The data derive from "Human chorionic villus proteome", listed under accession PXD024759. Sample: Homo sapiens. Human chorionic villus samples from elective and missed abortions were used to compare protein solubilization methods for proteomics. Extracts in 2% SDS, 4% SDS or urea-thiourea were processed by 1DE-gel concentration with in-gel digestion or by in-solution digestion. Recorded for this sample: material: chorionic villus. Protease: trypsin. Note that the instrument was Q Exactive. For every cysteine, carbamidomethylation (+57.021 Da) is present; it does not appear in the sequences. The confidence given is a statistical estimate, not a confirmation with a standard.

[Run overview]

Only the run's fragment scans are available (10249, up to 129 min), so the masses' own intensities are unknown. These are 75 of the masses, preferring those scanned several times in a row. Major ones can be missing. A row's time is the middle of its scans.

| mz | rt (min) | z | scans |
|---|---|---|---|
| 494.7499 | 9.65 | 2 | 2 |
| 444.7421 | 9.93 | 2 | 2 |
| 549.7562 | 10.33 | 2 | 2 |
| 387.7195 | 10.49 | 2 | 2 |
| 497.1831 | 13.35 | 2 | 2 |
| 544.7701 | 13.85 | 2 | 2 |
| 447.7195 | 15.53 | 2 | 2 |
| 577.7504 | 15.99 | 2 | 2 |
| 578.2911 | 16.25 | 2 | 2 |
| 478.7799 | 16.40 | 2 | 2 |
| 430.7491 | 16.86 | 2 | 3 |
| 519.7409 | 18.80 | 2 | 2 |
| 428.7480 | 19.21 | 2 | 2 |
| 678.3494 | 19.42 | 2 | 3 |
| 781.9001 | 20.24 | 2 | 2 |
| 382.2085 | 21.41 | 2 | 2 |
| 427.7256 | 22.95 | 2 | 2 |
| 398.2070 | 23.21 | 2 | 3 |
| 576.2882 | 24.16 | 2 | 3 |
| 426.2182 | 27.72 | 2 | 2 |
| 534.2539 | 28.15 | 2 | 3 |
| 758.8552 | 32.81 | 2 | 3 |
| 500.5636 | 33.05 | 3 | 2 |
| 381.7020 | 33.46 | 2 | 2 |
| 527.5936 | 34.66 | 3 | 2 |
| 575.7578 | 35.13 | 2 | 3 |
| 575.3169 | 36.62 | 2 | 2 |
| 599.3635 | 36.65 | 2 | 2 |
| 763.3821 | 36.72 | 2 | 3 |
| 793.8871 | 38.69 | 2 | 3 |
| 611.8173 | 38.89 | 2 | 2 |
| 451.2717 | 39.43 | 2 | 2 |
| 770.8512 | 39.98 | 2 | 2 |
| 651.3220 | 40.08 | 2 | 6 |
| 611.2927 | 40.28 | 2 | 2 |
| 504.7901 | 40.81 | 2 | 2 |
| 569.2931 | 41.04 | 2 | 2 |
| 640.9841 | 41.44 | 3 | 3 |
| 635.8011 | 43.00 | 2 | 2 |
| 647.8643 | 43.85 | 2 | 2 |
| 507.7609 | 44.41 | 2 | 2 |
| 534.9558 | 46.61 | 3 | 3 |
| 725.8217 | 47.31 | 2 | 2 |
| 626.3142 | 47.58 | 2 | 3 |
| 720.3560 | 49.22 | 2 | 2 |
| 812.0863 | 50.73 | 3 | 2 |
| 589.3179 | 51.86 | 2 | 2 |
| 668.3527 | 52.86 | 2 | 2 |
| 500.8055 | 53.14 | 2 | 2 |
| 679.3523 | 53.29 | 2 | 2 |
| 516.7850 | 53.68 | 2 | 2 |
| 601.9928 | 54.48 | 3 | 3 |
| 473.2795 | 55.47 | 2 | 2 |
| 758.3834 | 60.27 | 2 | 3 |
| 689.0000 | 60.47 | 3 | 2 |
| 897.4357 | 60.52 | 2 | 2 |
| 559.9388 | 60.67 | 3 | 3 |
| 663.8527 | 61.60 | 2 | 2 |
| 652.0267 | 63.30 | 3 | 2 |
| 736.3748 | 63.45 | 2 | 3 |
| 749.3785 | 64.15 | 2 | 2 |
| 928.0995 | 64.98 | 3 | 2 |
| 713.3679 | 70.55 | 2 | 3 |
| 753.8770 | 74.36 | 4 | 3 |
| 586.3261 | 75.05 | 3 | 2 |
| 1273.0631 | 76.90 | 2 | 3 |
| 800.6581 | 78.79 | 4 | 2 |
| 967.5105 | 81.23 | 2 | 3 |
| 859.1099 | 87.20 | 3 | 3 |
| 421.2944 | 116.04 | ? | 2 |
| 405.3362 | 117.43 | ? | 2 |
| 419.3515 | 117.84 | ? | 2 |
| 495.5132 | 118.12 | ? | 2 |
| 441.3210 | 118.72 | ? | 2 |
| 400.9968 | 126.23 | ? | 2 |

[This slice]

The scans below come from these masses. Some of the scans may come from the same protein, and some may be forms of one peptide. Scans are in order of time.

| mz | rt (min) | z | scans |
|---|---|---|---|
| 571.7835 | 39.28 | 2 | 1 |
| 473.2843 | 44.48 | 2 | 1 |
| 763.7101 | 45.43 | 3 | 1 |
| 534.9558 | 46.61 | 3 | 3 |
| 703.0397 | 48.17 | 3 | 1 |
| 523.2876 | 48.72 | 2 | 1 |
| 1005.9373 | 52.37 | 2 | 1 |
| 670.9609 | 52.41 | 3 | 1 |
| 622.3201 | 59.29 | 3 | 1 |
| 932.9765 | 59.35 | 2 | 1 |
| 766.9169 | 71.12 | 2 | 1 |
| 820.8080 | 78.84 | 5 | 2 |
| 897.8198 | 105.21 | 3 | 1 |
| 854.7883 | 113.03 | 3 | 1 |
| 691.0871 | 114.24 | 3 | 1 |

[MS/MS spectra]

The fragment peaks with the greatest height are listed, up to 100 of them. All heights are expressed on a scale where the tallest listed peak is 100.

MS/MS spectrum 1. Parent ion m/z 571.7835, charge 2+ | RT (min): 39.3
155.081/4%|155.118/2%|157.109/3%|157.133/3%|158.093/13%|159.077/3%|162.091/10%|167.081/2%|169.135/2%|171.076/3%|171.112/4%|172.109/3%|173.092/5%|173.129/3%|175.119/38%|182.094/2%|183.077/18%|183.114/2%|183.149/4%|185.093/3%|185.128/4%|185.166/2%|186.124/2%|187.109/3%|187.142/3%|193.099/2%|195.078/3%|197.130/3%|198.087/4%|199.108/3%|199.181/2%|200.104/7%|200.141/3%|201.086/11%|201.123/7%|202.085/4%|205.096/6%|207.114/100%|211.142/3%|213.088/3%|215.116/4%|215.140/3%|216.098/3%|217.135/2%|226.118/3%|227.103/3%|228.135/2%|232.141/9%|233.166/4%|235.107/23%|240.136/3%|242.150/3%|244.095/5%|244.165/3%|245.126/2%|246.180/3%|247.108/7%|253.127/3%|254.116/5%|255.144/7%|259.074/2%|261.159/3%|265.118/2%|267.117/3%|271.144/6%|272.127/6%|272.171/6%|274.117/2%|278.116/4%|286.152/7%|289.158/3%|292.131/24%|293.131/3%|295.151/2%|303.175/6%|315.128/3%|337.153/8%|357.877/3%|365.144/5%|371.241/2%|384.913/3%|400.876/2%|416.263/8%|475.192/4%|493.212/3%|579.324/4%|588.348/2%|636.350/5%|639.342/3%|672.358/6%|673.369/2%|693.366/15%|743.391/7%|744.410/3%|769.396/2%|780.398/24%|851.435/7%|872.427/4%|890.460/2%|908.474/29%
Matched peaks: y1 = 175.119; y2 = 232.141; y3 = 303.175; y4 = 416.263; y5 = 579.324; y6 = 636.350; y7 = 693.366; y8 = 780.398; y9 = 851.435; b2 = 235.107; b3 = 292.131; y1-H2O = 157.109; y1-NH3 = 158.093; y2-NH3 = 215.116; y3-NH3 = 286.152; y10-H2O = 890.460; b3-H2O = 274.117; a2 = 207.114; internal IA-CO = 157.133; internal AS = 159.077; internal IA = 185.128; internal GAS-H2O = 198.087; internal FG = 205.096; internal GAS = 216.098; internal IAG = 242.150; internal GGY = 278.116; internal SGGY = 365.144
Top candidate: SFGASGGYIAGR - near certain

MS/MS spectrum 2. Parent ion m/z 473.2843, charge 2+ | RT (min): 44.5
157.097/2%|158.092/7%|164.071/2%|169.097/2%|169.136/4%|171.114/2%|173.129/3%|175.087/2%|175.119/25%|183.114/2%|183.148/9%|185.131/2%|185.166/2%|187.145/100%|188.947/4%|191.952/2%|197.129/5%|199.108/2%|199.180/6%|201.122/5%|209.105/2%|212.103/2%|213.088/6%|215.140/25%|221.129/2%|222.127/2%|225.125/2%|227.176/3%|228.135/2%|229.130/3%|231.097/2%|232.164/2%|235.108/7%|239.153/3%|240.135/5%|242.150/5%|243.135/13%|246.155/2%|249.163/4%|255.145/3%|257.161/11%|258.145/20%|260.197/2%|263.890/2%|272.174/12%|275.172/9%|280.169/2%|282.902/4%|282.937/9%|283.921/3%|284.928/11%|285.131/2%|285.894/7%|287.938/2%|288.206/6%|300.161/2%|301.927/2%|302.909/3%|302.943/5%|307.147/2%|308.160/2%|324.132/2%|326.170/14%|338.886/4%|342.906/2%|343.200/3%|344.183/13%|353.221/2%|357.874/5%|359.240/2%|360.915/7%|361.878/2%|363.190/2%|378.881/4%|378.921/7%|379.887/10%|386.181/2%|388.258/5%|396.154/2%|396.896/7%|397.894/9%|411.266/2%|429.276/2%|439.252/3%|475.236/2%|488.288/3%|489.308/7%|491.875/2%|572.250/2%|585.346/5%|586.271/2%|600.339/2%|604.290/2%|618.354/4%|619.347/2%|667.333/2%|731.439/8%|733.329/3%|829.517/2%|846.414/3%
Matched peaks: y2 = 275.172; y3 = 388.258; y4 = 489.308; y5 = 618.354; y6 = 731.439; b2 = 215.140; y2-H2O = 257.161; y2-NH3 = 258.145; y5-H2O = 600.339; b2-H2O = 197.129; b4-H2O = 439.252; a2 = 187.145; internal TLQ = 343.200; internal LET = 344.183
Top candidate: TLLETLQK - near certain

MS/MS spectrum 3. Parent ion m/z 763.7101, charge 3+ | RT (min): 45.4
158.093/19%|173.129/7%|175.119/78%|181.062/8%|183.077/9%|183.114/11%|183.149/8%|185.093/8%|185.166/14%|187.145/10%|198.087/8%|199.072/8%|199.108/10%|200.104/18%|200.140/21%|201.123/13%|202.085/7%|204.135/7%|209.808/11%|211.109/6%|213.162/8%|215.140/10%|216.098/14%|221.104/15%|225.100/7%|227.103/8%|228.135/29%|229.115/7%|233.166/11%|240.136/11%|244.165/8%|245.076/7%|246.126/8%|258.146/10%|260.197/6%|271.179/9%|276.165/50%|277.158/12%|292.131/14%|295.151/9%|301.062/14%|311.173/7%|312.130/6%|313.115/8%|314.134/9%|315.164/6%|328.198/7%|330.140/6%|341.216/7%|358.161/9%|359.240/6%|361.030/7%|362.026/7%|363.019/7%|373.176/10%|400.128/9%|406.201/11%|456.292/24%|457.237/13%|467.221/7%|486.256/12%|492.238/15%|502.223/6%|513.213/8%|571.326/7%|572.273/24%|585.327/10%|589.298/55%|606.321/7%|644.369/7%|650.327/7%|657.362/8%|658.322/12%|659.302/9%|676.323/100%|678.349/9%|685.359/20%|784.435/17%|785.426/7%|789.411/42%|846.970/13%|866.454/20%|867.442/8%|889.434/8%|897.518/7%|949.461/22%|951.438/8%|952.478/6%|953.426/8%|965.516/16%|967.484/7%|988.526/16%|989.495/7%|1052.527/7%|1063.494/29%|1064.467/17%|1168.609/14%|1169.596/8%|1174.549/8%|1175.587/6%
Matched peaks: y1 = 175.119; y2 = 276.165; y4 = 492.238; y5 = 589.298; y5²⁺ = 295.151; y6 = 676.323; y7 = 789.411; y9 = 1063.494; b2 = 200.104; b3 = 328.198; b4 = 457.237; b5 = 572.273; b6 = 685.359; b7 = 784.435; b8 = 897.518; y1-NH3 = 158.093; y6-H2O = 658.322; y6-NH3 = 659.302; b2-NH3 = 183.077; b3-NH3 = 311.173; a6 = 657.362; internal IS-CO = 173.129; internal IS-H2O = 183.114; internal SP = 185.093; internal IV-CO = 185.166; internal SQ-H2O = 198.087; internal LN-CO = 200.140; internal IS = 201.123; internal IV = 213.162; internal SQ = 216.098; internal LN = 228.135; internal KE-H2O = 240.136; internal ED = 245.076; internal KE = 258.146; internal NSQ-H2O = 312.130; internal PSE = 314.134; internal LNS = 315.164; internal NSQ = 330.140; internal EDI = 358.161; internal KEDI = 486.256
Top candidate: AQKEDIVLNSQNCISPSETR - near certain

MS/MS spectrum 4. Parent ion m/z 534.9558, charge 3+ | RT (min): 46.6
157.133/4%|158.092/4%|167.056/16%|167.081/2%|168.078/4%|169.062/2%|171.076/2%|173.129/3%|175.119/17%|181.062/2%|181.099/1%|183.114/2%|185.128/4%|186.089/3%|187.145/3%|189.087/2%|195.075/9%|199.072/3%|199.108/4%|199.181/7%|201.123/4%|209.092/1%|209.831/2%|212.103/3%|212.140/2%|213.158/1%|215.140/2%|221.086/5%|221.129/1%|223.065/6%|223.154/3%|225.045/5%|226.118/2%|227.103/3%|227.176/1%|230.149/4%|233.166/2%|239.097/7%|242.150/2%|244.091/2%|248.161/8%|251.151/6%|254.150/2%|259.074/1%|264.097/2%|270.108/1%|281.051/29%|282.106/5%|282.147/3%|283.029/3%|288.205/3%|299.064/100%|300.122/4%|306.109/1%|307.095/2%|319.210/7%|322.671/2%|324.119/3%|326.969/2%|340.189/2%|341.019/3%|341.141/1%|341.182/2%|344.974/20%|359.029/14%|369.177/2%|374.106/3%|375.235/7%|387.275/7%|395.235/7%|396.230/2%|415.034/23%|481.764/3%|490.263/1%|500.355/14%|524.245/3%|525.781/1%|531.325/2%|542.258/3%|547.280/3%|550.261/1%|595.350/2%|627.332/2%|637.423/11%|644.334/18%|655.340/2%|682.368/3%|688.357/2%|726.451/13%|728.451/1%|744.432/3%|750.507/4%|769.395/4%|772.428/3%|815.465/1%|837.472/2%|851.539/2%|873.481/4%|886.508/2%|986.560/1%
Matched peaks: y1 = 175.119; y3 = 375.235; y4 = 490.263; y5 = 547.280; y6 = 644.334; y6²⁺ = 322.671; y7 = 772.428; y8 = 873.481; y9 = 986.560; b2 = 227.176; y1-NH3 = 158.092; a2 = 199.181
Top candidate: LLQM[+15.9949]DLTKPGDISR - very likely

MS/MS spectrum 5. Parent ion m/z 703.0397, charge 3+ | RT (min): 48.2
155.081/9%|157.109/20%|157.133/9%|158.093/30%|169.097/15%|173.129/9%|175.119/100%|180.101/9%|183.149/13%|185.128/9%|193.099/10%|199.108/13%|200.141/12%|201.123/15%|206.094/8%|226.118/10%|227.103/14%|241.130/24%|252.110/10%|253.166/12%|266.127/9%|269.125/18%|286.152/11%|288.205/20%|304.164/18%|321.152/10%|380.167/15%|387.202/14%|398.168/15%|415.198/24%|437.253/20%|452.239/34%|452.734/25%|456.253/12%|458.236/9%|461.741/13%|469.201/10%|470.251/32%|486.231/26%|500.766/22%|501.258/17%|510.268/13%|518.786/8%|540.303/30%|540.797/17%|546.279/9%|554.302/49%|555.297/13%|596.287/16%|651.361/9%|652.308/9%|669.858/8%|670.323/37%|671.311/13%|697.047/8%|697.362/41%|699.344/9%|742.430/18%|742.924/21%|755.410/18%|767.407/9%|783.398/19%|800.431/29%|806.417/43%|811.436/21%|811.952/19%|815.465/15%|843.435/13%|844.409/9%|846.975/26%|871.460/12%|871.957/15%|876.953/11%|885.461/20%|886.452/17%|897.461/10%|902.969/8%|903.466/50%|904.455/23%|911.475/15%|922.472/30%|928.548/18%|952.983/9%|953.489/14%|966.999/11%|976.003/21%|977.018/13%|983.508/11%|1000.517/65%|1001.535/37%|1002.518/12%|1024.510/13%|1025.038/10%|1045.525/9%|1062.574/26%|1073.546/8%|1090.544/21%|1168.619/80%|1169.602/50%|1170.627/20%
Matched peaks: y1 = 175.119; y6 = 596.287; y8 = 806.417; y9 = 903.466; y9²⁺ = 452.239; y10 = 1000.517; y10²⁺ = 500.766; y12 = 1168.619; y16²⁺ = 811.436; y17²⁺ = 846.975; y18²⁺ = 911.475; y19²⁺ = 976.003; b2 = 286.152; b3 = 415.198; b4 = 486.231; b6 = 670.323; b7 = 783.398; b8²⁺ = 470.251; b9²⁺ = 518.786; b10²⁺ = 554.302; b12²⁺ = 651.361; b18²⁺ = 885.461; b19²⁺ = 966.999; y1-H2O = 157.109; y1-NH3 = 158.093; y2-NH3 = 321.152; y9-NH3 = 886.452; y10-NH3 = 983.508; y18-NH3²⁺ = 902.969; b2-NH3 = 269.125; b3-NH3 = 398.168; b4-NH3 = 469.201; b6-H2O = 652.308; b8-NH3 = 922.472; b8-NH3²⁺ = 461.741; b9-NH3²⁺ = 510.268; b10-NH3 = 1090.544; b18-NH3²⁺ = 876.953; a3 = 387.202; a4 = 458.236; a7 = 755.410; precursor-H2O³⁺ = 697.047; precursor-NH3³⁺ = 697.362; internal AP = 169.097; internal SL-CO = 173.129; internal SL = 201.123
Top candidate: REEAPSLRPAPPPISGGGYR - near certain

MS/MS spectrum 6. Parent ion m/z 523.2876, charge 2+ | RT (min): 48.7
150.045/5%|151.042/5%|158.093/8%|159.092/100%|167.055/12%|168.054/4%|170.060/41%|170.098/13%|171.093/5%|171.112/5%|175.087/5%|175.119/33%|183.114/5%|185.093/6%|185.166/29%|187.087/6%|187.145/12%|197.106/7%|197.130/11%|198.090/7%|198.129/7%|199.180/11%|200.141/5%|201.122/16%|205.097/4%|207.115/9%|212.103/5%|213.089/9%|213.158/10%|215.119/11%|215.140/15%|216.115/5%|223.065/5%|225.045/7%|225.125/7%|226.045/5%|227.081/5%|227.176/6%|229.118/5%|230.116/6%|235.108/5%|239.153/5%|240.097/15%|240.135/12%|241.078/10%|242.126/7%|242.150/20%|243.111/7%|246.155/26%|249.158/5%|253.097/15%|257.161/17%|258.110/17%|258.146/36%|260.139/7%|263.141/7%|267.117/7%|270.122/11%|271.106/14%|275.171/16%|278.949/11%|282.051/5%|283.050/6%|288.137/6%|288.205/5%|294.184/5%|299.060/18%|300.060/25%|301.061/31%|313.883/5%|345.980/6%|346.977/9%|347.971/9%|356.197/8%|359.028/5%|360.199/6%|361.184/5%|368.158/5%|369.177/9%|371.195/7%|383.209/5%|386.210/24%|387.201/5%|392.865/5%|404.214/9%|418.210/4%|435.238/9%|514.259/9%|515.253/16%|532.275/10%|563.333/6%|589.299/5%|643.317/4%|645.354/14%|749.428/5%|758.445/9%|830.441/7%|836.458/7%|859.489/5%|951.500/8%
Matched peaks: y2 = 275.171; y3 = 404.214; y4 = 532.275; y5 = 645.354; y6 = 758.445; y7 = 859.489; b2 = 288.137; y2-H2O = 257.161; y2-NH3 = 258.146; y3-H2O = 386.210; y4-H2O = 514.259; y4-NH3 = 515.253; b2-H2O = 270.122; b3-H2O = 383.209; a2 = 260.139; internal LQE = 371.195; imm W = 159.092
Top candidate: WTLLQEQK - near certain

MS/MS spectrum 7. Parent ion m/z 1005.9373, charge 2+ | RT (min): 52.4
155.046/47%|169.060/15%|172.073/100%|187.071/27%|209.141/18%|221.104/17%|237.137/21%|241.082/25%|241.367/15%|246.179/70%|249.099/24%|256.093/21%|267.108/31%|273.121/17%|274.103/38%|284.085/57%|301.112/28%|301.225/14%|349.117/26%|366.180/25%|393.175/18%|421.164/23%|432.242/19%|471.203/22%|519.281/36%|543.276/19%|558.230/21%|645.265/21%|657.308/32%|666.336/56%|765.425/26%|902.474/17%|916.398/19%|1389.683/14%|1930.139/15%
Matched peaks: y2 = 246.179; y4 = 432.242; y5 = 519.281; y6 = 666.336; y7 = 765.425; y8 = 902.474; b2 = 172.073; b3 = 301.112; b2-NH3 = 155.046; b3-NH3 = 284.085; a3 = 273.121; internal EG-H2O = 169.060; internal EG = 187.071; internal EH-H2O = 249.099; internal SGE-H2O = 256.093; internal EH = 267.108; internal SGE = 274.103
Top candidate: GNEEGDSSGFEHVFSGEVK - very likely

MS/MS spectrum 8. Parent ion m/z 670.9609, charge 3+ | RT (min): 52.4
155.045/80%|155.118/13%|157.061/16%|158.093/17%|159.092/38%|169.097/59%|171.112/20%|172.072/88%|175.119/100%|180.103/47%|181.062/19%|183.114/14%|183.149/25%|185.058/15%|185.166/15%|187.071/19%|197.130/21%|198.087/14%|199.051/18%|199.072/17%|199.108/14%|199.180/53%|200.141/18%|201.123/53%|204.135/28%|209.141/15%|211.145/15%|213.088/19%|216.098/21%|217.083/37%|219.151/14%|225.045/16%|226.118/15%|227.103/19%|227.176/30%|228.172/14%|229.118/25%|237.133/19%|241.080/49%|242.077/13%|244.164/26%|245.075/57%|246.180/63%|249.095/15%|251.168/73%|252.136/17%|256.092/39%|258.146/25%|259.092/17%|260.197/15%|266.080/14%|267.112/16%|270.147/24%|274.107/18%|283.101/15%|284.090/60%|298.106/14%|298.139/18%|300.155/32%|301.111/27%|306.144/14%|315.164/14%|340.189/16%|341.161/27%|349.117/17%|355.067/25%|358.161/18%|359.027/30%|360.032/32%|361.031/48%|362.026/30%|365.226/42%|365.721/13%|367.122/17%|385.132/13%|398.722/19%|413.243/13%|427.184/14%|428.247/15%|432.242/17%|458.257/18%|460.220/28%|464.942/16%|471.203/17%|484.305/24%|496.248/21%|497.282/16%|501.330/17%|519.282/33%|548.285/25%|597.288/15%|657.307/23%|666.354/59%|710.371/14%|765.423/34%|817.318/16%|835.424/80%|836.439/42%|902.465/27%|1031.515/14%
Same neutral mass as scan 7, at another charge and at about the same time. The peaks in common include that scan's b2, b3, y2, y4, y5, y7 and y8.
Matched peaks: y2 = 246.180; y4 = 432.242; y5 = 519.282; y6 = 666.354; y7 = 765.423; y8 = 902.465; y9 = 1031.515; b2 = 172.072; b3 = 301.111; y2-H2O = 228.172; b2-NH3 = 155.045; b3-H2O = 283.101; b3-NH3 = 284.090
Top candidate: GNEEGDSSGFEHVFSGEVK - near certain

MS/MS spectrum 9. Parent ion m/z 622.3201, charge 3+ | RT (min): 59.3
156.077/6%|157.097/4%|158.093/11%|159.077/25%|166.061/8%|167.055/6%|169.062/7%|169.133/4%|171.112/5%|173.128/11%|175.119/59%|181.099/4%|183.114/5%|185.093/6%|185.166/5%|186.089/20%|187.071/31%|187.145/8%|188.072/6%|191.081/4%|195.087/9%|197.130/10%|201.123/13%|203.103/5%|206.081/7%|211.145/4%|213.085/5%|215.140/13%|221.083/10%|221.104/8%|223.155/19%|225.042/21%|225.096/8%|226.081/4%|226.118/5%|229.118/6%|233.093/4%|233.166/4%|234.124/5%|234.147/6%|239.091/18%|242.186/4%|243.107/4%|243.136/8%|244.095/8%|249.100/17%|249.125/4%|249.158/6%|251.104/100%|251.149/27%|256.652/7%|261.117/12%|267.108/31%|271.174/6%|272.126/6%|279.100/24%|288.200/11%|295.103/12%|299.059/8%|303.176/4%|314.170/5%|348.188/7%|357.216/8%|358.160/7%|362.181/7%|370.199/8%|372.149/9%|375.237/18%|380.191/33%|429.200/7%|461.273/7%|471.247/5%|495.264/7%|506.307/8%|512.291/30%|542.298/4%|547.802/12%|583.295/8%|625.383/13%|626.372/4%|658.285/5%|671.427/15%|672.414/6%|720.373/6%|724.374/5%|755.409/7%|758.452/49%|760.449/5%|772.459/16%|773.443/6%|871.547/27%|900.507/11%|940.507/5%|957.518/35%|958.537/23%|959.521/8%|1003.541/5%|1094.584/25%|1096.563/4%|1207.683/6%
Matched peaks: y1 = 175.119; y2 = 288.200; y3 = 375.237; y4 = 512.291; y4²⁺ = 256.652; y5 = 625.383; y6 = 772.459; y7 = 900.507; y8 = 957.518; y9 = 1094.584; y9²⁺ = 547.802; y10 = 1207.683; b2 = 279.100; b5 = 658.285; y1-NH3 = 158.093; y2-NH3 = 271.174; y4-NH3 = 495.264; y6-NH3 = 755.409; y8-NH3 = 940.507; a2 = 251.104; internal IEH-H2O = 362.181; internal IEH = 380.191
Top candidate: DYIEHLHGQFLHSLR - near certain

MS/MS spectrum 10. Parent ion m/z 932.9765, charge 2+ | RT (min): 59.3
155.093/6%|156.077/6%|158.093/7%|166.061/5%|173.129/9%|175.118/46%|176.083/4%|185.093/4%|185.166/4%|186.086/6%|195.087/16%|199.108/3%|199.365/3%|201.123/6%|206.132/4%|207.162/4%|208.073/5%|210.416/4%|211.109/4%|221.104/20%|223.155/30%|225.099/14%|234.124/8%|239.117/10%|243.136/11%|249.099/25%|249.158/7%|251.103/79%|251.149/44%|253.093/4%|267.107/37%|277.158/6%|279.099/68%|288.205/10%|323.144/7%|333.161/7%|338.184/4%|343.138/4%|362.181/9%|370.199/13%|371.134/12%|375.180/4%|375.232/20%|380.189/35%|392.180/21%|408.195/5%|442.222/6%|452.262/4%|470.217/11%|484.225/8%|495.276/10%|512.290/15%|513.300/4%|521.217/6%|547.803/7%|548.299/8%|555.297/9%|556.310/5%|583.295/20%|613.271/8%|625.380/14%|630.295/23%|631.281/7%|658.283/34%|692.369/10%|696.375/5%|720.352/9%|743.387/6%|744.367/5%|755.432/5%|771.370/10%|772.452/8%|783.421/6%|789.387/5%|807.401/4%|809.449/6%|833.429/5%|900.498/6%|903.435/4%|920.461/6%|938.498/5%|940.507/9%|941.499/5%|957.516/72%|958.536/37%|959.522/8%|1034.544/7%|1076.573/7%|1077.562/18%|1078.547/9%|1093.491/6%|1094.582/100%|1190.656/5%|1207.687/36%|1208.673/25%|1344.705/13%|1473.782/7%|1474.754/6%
Same neutral mass as scan 9, in a different charge state and at about the same time. Recurring here: scan 9's y4, y5, y6, y7, y8, y9, y9²⁺ and y10.
Matched peaks: y1 = 175.118; y2 = 288.205; y3 = 375.232; y4 = 512.290; y5 = 625.380; y6 = 772.452; y7 = 900.498; y8 = 957.516; y9 = 1094.582; y9²⁺ = 547.803; y10 = 1207.687; y11 = 1344.705; y12 = 1473.782; b2 = 279.099; b3 = 392.180; b4 = 521.217; b5 = 658.283; b6 = 771.370; b9 = 1093.491; b13²⁺ = 789.387; y1-NH3 = 158.093; y4-NH3 = 495.276; y6-NH3 = 755.432; y8-NH3 = 940.507; y9-H2O = 1076.573; y9-NH3 = 1077.562; y10-NH3 = 1190.656; a2 = 251.103; internal SL-CO = 173.129; internal GQ = 186.086; internal HG = 195.087; internal SL = 201.123; internal HL-CO = 223.155; internal HS = 225.099; internal IE = 243.136; internal EH-H2O = 249.099; internal HL = 251.149; internal EH = 267.107; internal HGQ = 323.144; internal LHS = 338.184; internal IEH-H2O = 362.181; internal IEH = 380.189; internal HGQF = 470.217
Top candidate: DYIEHLHGQFLHSLR - near certain

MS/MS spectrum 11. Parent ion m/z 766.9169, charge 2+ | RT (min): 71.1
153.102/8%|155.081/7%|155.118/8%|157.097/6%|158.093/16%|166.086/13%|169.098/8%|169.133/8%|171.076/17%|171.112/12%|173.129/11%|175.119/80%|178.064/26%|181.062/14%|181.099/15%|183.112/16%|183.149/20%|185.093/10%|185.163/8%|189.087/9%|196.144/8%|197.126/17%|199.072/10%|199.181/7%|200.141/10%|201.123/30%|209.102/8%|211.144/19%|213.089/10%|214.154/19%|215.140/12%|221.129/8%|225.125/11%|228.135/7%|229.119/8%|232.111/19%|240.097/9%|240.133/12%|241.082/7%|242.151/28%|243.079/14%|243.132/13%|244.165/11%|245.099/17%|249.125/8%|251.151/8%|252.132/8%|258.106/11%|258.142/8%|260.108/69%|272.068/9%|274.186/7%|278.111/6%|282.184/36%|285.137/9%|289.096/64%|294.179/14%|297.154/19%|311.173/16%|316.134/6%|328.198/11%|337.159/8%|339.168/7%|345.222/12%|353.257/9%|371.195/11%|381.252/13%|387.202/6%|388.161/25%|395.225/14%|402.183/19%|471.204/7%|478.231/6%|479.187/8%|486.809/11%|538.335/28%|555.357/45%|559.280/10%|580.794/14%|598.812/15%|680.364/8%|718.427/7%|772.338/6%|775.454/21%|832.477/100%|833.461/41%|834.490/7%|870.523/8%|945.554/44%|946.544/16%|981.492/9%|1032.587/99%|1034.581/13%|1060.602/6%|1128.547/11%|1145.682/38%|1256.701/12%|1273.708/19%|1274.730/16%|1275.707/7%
Matched peaks: y1 = 175.119; y2 = 274.186; y3 = 345.222; y5 = 555.357; y6 = 718.427; y7 = 775.454; y8 = 832.477; y9 = 945.554; y10 = 1032.587; y11 = 1145.682; y12 = 1273.708; b2 = 260.108; b3 = 388.161; y1-NH3 = 158.093; y3-NH3 = 328.198; y5-NH3 = 538.335; y12-NH3 = 1256.701; a2 = 232.111; internal LGG = 228.135; internal PLA = 282.184; internal PLAV = 381.252; internal CQL = 402.183
Top candidate: VCQLSLGGYPLAVR - near certain

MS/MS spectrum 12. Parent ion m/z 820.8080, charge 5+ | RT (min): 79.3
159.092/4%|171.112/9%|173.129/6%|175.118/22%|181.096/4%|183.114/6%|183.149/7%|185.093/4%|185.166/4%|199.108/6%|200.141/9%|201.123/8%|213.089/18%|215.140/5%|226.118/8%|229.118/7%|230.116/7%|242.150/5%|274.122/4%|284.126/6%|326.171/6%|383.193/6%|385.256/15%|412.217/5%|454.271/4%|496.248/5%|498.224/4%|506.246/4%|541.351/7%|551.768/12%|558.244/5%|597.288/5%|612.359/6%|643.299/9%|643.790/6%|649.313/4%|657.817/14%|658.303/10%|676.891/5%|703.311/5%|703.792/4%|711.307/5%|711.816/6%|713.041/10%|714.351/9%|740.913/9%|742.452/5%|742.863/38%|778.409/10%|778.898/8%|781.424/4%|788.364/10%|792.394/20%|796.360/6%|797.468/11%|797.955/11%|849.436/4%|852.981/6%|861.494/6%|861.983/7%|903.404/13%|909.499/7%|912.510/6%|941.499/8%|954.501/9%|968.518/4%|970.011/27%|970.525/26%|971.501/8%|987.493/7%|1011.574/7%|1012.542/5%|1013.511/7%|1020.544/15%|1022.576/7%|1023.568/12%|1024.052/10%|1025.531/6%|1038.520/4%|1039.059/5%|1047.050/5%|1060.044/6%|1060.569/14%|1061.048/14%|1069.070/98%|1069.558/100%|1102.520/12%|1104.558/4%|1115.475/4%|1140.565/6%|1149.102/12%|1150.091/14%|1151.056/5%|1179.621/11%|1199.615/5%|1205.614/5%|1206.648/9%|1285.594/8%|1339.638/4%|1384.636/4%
Matched peaks: y1 = 175.118; y3 = 385.256; y4 = 541.351; y10²⁺ = 612.359; y11²⁺ = 676.891; y12²⁺ = 740.913; y13²⁺ = 797.468; y14²⁺ = 861.494; y15²⁺ = 941.499; y16²⁺ = 970.011; y17²⁺ = 1020.544; y18²⁺ = 1069.070; y18³⁺ = 713.041; y20²⁺ = 1205.614; b2 = 200.141; b4 = 412.217; b7 = 597.288; b14²⁺ = 711.307; b16²⁺ = 796.360; y6-NH3 = 781.424; y7-NH3 = 909.499; y8-NH3 = 1022.576; y14-NH3²⁺ = 852.981; y18-H2O²⁺ = 1060.044; y19-NH3²⁺ = 1140.565; b2-NH3 = 183.114
Top candidate: KAPDAGGCLHADP[+15.9949]DLGVLCPTGCQLQEALLQQERPIR - likely; KAPDAGGCLH[+15.9949]ADPDLGVLCPTGCQLQEALLQQERPIR - long shot; KAP[+15.9949]DAGGCLHADPDLGVLCPTGCQLQEALLQQERPIR - long shot
Localization is not certain.

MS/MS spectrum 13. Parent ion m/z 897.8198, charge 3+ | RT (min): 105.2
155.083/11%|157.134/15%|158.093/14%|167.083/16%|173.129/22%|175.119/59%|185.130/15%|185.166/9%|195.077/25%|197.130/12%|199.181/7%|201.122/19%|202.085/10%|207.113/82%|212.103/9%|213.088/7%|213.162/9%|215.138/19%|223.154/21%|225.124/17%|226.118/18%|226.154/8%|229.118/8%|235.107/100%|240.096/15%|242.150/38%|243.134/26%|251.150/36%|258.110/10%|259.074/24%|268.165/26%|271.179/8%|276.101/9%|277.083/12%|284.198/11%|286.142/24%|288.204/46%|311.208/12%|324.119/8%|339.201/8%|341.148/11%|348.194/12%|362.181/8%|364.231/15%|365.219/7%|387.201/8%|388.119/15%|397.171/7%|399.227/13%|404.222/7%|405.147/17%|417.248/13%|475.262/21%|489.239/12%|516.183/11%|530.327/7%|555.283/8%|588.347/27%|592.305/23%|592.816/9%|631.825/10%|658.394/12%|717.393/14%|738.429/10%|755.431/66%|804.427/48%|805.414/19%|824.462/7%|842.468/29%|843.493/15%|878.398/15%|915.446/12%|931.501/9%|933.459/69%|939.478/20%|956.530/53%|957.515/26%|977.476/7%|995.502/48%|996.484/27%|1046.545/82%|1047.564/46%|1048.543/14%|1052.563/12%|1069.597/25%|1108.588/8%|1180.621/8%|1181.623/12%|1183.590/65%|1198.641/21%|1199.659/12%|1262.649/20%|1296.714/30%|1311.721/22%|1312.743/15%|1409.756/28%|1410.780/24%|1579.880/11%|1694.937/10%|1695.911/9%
Matched peaks: y1 = 175.119; y2 = 288.204; y3 = 417.248; y4 = 530.327; y6 = 658.394; y7 = 755.431; y8 = 842.468; y9 = 956.530; y10 = 1069.597; y11 = 1198.641; y12 = 1311.721; y13 = 1410.780; b9 = 995.502; b10 = 1108.588; y1-NH3 = 158.093; y2-NH3 = 271.179; y7-NH3 = 738.429; y8-H2O = 824.462; y9-NH3 = 939.478; y10-NH3 = 1052.563; y11-H2O = 1180.621; y11-NH3 = 1181.623; b3-H2O = 339.201; b8-H2O = 878.398; b9-H2O = 977.476; b9-H2O²⁺ = 489.239; b12-H2O = 1262.649; b12-H2O²⁺ = 631.825; internal PGA = 226.118; internal GAI = 242.150; internal VLA = 284.198
Top candidate: KLDSM[+15.9949]GFTVLATVLELNSPGAIELR picked at isotope +1 - near certain

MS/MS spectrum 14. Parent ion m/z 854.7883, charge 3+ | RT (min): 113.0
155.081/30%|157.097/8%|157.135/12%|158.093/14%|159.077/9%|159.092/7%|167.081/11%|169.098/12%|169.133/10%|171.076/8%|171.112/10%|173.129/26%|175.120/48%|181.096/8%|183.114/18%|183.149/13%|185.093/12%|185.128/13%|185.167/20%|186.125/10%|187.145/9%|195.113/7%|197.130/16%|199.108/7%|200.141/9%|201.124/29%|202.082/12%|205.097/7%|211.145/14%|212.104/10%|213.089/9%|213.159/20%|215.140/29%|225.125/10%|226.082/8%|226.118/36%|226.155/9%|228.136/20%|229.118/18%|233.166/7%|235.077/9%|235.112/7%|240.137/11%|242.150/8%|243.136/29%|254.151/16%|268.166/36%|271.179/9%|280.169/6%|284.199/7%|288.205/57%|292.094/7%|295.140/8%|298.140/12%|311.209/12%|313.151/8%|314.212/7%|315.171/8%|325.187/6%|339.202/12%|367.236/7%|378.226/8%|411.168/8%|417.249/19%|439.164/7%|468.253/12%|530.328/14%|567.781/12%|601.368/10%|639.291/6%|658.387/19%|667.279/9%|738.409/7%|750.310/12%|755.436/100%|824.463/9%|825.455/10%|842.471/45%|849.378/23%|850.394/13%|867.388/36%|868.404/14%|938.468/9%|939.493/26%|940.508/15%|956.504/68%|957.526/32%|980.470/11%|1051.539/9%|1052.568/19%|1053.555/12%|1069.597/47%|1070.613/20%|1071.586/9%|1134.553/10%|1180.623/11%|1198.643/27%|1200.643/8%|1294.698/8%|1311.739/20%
Matched peaks: y1 = 175.120; y2 = 288.205; y3 = 417.249; y4 = 530.328; y5 = 601.368; y6 = 658.387; y7 = 755.436; y7²⁺ = 378.226; y8 = 842.471; y9 = 956.504; y10 = 1069.597; y11 = 1198.643; y12 = 1311.739; b2 = 229.118; b6 = 667.279; b8 = 867.388; b9 = 980.470; y1-NH3 = 158.093; y2-NH3 = 271.179; y7-NH3 = 738.409; y8-H2O = 824.463; y8-NH3 = 825.455; y9-NH3 = 939.493; y10-NH3 = 1052.568; y11-H2O = 1180.623; y12-NH3 = 1294.698; b3-H2O = 298.140; b7-H2O = 750.310; b8-H2O = 849.378; b11-H2O = 1134.553; a2 = 201.124; internal PG = 155.081; internal SP-CO = 157.097; internal LA-CO = 157.135; internal SP-H2O = 167.081; internal SP = 185.093; internal LA = 185.128; internal LN-CO = 200.141; internal NS = 202.082; internal GF = 205.097; internal VL = 213.159; internal LE-CO = 215.140; internal LE-H2O = 225.125; internal PGA = 226.118; internal LN = 228.136; internal GAI = 242.150; internal LE = 243.136; internal VLA = 284.199; internal SM[+15.9949]G = 292.094; internal SPGA = 313.151; internal PGAI = 339.202; internal SM[+15.9949]GF = 439.164
Top candidate: LDSM[+15.9949]GFTVLATVLELNSPGAIELR - near certain

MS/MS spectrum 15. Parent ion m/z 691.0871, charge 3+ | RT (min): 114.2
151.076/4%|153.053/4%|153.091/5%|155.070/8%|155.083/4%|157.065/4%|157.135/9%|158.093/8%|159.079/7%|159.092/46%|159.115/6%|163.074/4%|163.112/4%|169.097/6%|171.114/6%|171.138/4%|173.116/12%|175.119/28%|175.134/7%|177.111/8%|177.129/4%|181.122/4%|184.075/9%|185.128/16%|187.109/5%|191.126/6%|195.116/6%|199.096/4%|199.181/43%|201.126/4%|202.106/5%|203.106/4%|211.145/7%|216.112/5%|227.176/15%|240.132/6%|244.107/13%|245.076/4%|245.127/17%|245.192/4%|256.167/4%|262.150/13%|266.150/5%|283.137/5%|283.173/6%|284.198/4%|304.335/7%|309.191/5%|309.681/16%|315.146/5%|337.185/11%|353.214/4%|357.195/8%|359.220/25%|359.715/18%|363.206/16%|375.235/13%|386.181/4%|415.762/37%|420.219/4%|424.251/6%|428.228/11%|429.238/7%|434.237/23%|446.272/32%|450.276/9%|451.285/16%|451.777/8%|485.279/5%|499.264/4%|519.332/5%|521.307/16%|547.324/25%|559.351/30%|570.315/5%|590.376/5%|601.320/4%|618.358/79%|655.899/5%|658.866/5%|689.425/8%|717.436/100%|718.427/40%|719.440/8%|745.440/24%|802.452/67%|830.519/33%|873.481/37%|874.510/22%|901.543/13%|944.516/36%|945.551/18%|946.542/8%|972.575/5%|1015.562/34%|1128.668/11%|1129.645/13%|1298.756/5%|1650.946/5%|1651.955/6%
Matched peaks: y1 = 175.119; y2 = 262.150; y3 = 375.235; y4 = 446.272; y5 = 559.351; y6 = 745.440; y7 = 802.452; y8 = 873.481; y9 = 944.516; y10 = 1015.562; y11 = 1128.668; y13 = 1298.756; y17 = 1650.946; y18²⁺ = 874.510; b2 = 227.176; y1-NH3 = 158.093; y2-NH3 = 245.127; y4-NH3 = 429.238; a2 = 199.181; internal PAA = 240.132; internal PPA = 266.150; internal LAV = 284.198; internal AGW = 315.146; internal PPAA = 337.185; internal PAAL = 353.214; internal AAGW = 386.181; internal PAALA = 424.251; internal AGWI = 428.228; internal PPPAA = 434.237; internal PPAALA = 521.307; internal PPPAAL = 547.324; imm W = 159.092; y17 isotope = 1651.955
Top candidate: LLPPPAALAVLAAAGWIALSR - near certain

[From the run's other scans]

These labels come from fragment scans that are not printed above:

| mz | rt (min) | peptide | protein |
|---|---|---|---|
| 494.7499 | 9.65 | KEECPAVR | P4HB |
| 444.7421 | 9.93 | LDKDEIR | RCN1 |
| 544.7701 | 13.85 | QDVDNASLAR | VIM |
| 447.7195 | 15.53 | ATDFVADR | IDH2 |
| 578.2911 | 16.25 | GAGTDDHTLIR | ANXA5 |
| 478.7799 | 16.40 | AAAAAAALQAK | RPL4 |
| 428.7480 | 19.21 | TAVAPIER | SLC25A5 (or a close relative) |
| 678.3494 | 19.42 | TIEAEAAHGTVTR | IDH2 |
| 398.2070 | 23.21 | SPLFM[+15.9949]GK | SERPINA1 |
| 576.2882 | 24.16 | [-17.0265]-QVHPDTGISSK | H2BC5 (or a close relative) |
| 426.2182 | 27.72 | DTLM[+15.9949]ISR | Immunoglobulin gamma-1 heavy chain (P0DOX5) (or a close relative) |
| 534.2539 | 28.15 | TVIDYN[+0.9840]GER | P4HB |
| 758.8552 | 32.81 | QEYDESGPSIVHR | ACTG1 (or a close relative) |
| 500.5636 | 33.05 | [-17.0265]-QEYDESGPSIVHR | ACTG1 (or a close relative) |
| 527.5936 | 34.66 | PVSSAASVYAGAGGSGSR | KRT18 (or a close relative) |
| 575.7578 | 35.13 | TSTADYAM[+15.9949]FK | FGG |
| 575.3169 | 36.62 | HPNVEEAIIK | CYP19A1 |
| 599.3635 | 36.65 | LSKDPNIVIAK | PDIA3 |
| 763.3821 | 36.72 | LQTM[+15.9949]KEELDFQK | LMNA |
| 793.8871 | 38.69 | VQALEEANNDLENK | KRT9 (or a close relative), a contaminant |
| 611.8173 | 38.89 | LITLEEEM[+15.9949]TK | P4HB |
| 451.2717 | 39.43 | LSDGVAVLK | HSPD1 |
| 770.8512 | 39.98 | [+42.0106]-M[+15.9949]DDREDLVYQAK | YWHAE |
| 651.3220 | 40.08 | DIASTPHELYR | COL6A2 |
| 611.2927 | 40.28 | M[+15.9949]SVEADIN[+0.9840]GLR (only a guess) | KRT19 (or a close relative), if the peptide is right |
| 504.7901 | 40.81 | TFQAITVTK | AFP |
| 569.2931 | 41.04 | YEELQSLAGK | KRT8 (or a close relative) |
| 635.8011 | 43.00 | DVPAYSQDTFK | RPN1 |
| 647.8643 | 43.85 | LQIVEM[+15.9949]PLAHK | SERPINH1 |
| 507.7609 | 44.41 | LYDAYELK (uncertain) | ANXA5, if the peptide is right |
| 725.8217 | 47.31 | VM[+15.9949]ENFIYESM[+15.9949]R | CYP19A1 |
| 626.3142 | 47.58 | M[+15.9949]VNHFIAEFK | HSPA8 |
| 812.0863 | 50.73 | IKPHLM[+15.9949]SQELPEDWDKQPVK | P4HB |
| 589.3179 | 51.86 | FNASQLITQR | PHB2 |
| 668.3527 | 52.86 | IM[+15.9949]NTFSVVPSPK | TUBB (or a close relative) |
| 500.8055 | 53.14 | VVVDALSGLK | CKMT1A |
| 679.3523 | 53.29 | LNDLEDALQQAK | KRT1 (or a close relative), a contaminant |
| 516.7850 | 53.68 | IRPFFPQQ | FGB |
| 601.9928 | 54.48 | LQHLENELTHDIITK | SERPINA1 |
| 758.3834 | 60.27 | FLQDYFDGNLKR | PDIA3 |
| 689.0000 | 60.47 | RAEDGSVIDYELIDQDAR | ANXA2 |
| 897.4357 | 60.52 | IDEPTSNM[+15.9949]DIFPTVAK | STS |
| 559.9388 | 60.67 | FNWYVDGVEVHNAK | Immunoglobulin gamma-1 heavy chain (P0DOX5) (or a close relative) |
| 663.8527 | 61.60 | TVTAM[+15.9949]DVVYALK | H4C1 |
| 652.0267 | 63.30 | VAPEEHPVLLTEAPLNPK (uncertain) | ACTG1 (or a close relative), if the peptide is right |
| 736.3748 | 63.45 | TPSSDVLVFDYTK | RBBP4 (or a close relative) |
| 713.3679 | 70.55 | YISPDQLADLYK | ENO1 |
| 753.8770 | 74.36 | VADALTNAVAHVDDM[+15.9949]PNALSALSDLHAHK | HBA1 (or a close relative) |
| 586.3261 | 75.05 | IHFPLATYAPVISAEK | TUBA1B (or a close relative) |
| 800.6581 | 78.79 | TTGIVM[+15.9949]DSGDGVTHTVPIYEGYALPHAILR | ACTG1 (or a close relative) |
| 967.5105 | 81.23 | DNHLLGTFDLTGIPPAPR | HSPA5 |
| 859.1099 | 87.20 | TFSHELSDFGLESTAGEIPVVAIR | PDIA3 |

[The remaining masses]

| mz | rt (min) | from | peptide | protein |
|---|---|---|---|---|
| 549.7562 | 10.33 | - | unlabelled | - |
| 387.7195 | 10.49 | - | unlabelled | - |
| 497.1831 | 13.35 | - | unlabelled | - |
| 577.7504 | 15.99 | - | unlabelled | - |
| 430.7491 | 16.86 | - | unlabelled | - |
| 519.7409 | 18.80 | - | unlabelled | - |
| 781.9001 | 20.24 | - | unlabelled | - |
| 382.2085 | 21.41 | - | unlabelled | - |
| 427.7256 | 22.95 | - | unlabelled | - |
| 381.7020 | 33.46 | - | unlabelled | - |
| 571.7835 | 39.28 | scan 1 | SFGASGGYIAGR | SPTLC3 |
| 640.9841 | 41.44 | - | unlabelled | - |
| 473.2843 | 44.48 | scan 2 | TLLETLQK | PCYOX1 |
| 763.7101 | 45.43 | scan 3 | AQKEDIVLNSQNCISPSETR | ENDOU |
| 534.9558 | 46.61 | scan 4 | LLQM[+15.9949]DLTKPGDISR | HSD11B2 |
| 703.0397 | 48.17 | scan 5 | REEAPSLRPAPPPISGGGYR | FGB |
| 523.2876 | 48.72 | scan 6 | WTLLQEQK | KRT7 (or a close relative) |
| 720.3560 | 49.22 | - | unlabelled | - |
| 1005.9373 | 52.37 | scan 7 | GNEEGDSSGFEHVFSGEVK | ENDOU |
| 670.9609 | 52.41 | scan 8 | GNEEGDSSGFEHVFSGEVK | ENDOU |
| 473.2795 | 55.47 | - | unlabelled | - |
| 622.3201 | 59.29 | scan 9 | DYIEHLHGQFLHSLR | HSD11B2 |
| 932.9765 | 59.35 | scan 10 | DYIEHLHGQFLHSLR | HSD11B2 |
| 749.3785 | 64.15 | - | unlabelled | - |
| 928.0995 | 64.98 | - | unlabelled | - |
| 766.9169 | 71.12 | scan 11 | VCQLSLGGYPLAVR | ENDOU |
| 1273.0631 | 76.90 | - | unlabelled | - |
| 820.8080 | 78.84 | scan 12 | KAPDAGGCLHADP[+15.9949]DLGVLCPTGCQLQEALLQQERPIR (uncertain) | FGB, if the peptide is right |
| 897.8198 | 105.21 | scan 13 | KLDSM[+15.9949]GFTVLATVLELNSPGAIELR picked at isotope +1 | HSD11B2 |
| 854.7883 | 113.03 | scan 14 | LDSM[+15.9949]GFTVLATVLELNSPGAIELR | HSD11B2 |
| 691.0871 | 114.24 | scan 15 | LLPPPAALAVLAAAGWIALSR | HSD11B2 |
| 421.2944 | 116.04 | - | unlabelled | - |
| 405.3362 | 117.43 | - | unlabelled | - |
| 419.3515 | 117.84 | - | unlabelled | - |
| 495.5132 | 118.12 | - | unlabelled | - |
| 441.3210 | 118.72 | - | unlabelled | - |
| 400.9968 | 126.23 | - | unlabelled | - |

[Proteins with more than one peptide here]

- Scans 3, 7, 8 and 11: 3 peptides of Uridylate-specific endoribonuclease (ENDOU, P21128). These scans cover residues 156-175, 274-292 and 372-385 of its 410 residues.
- Scans 4, 9, 10, 13, 14 and 15: 5 peptides of 11-beta-hydroxysteroid dehydrogenase type 2 (HSD11B2, P80365). These scans cover residues 51-71, 101-125, 134-147 and 298-312 of its 405 residues.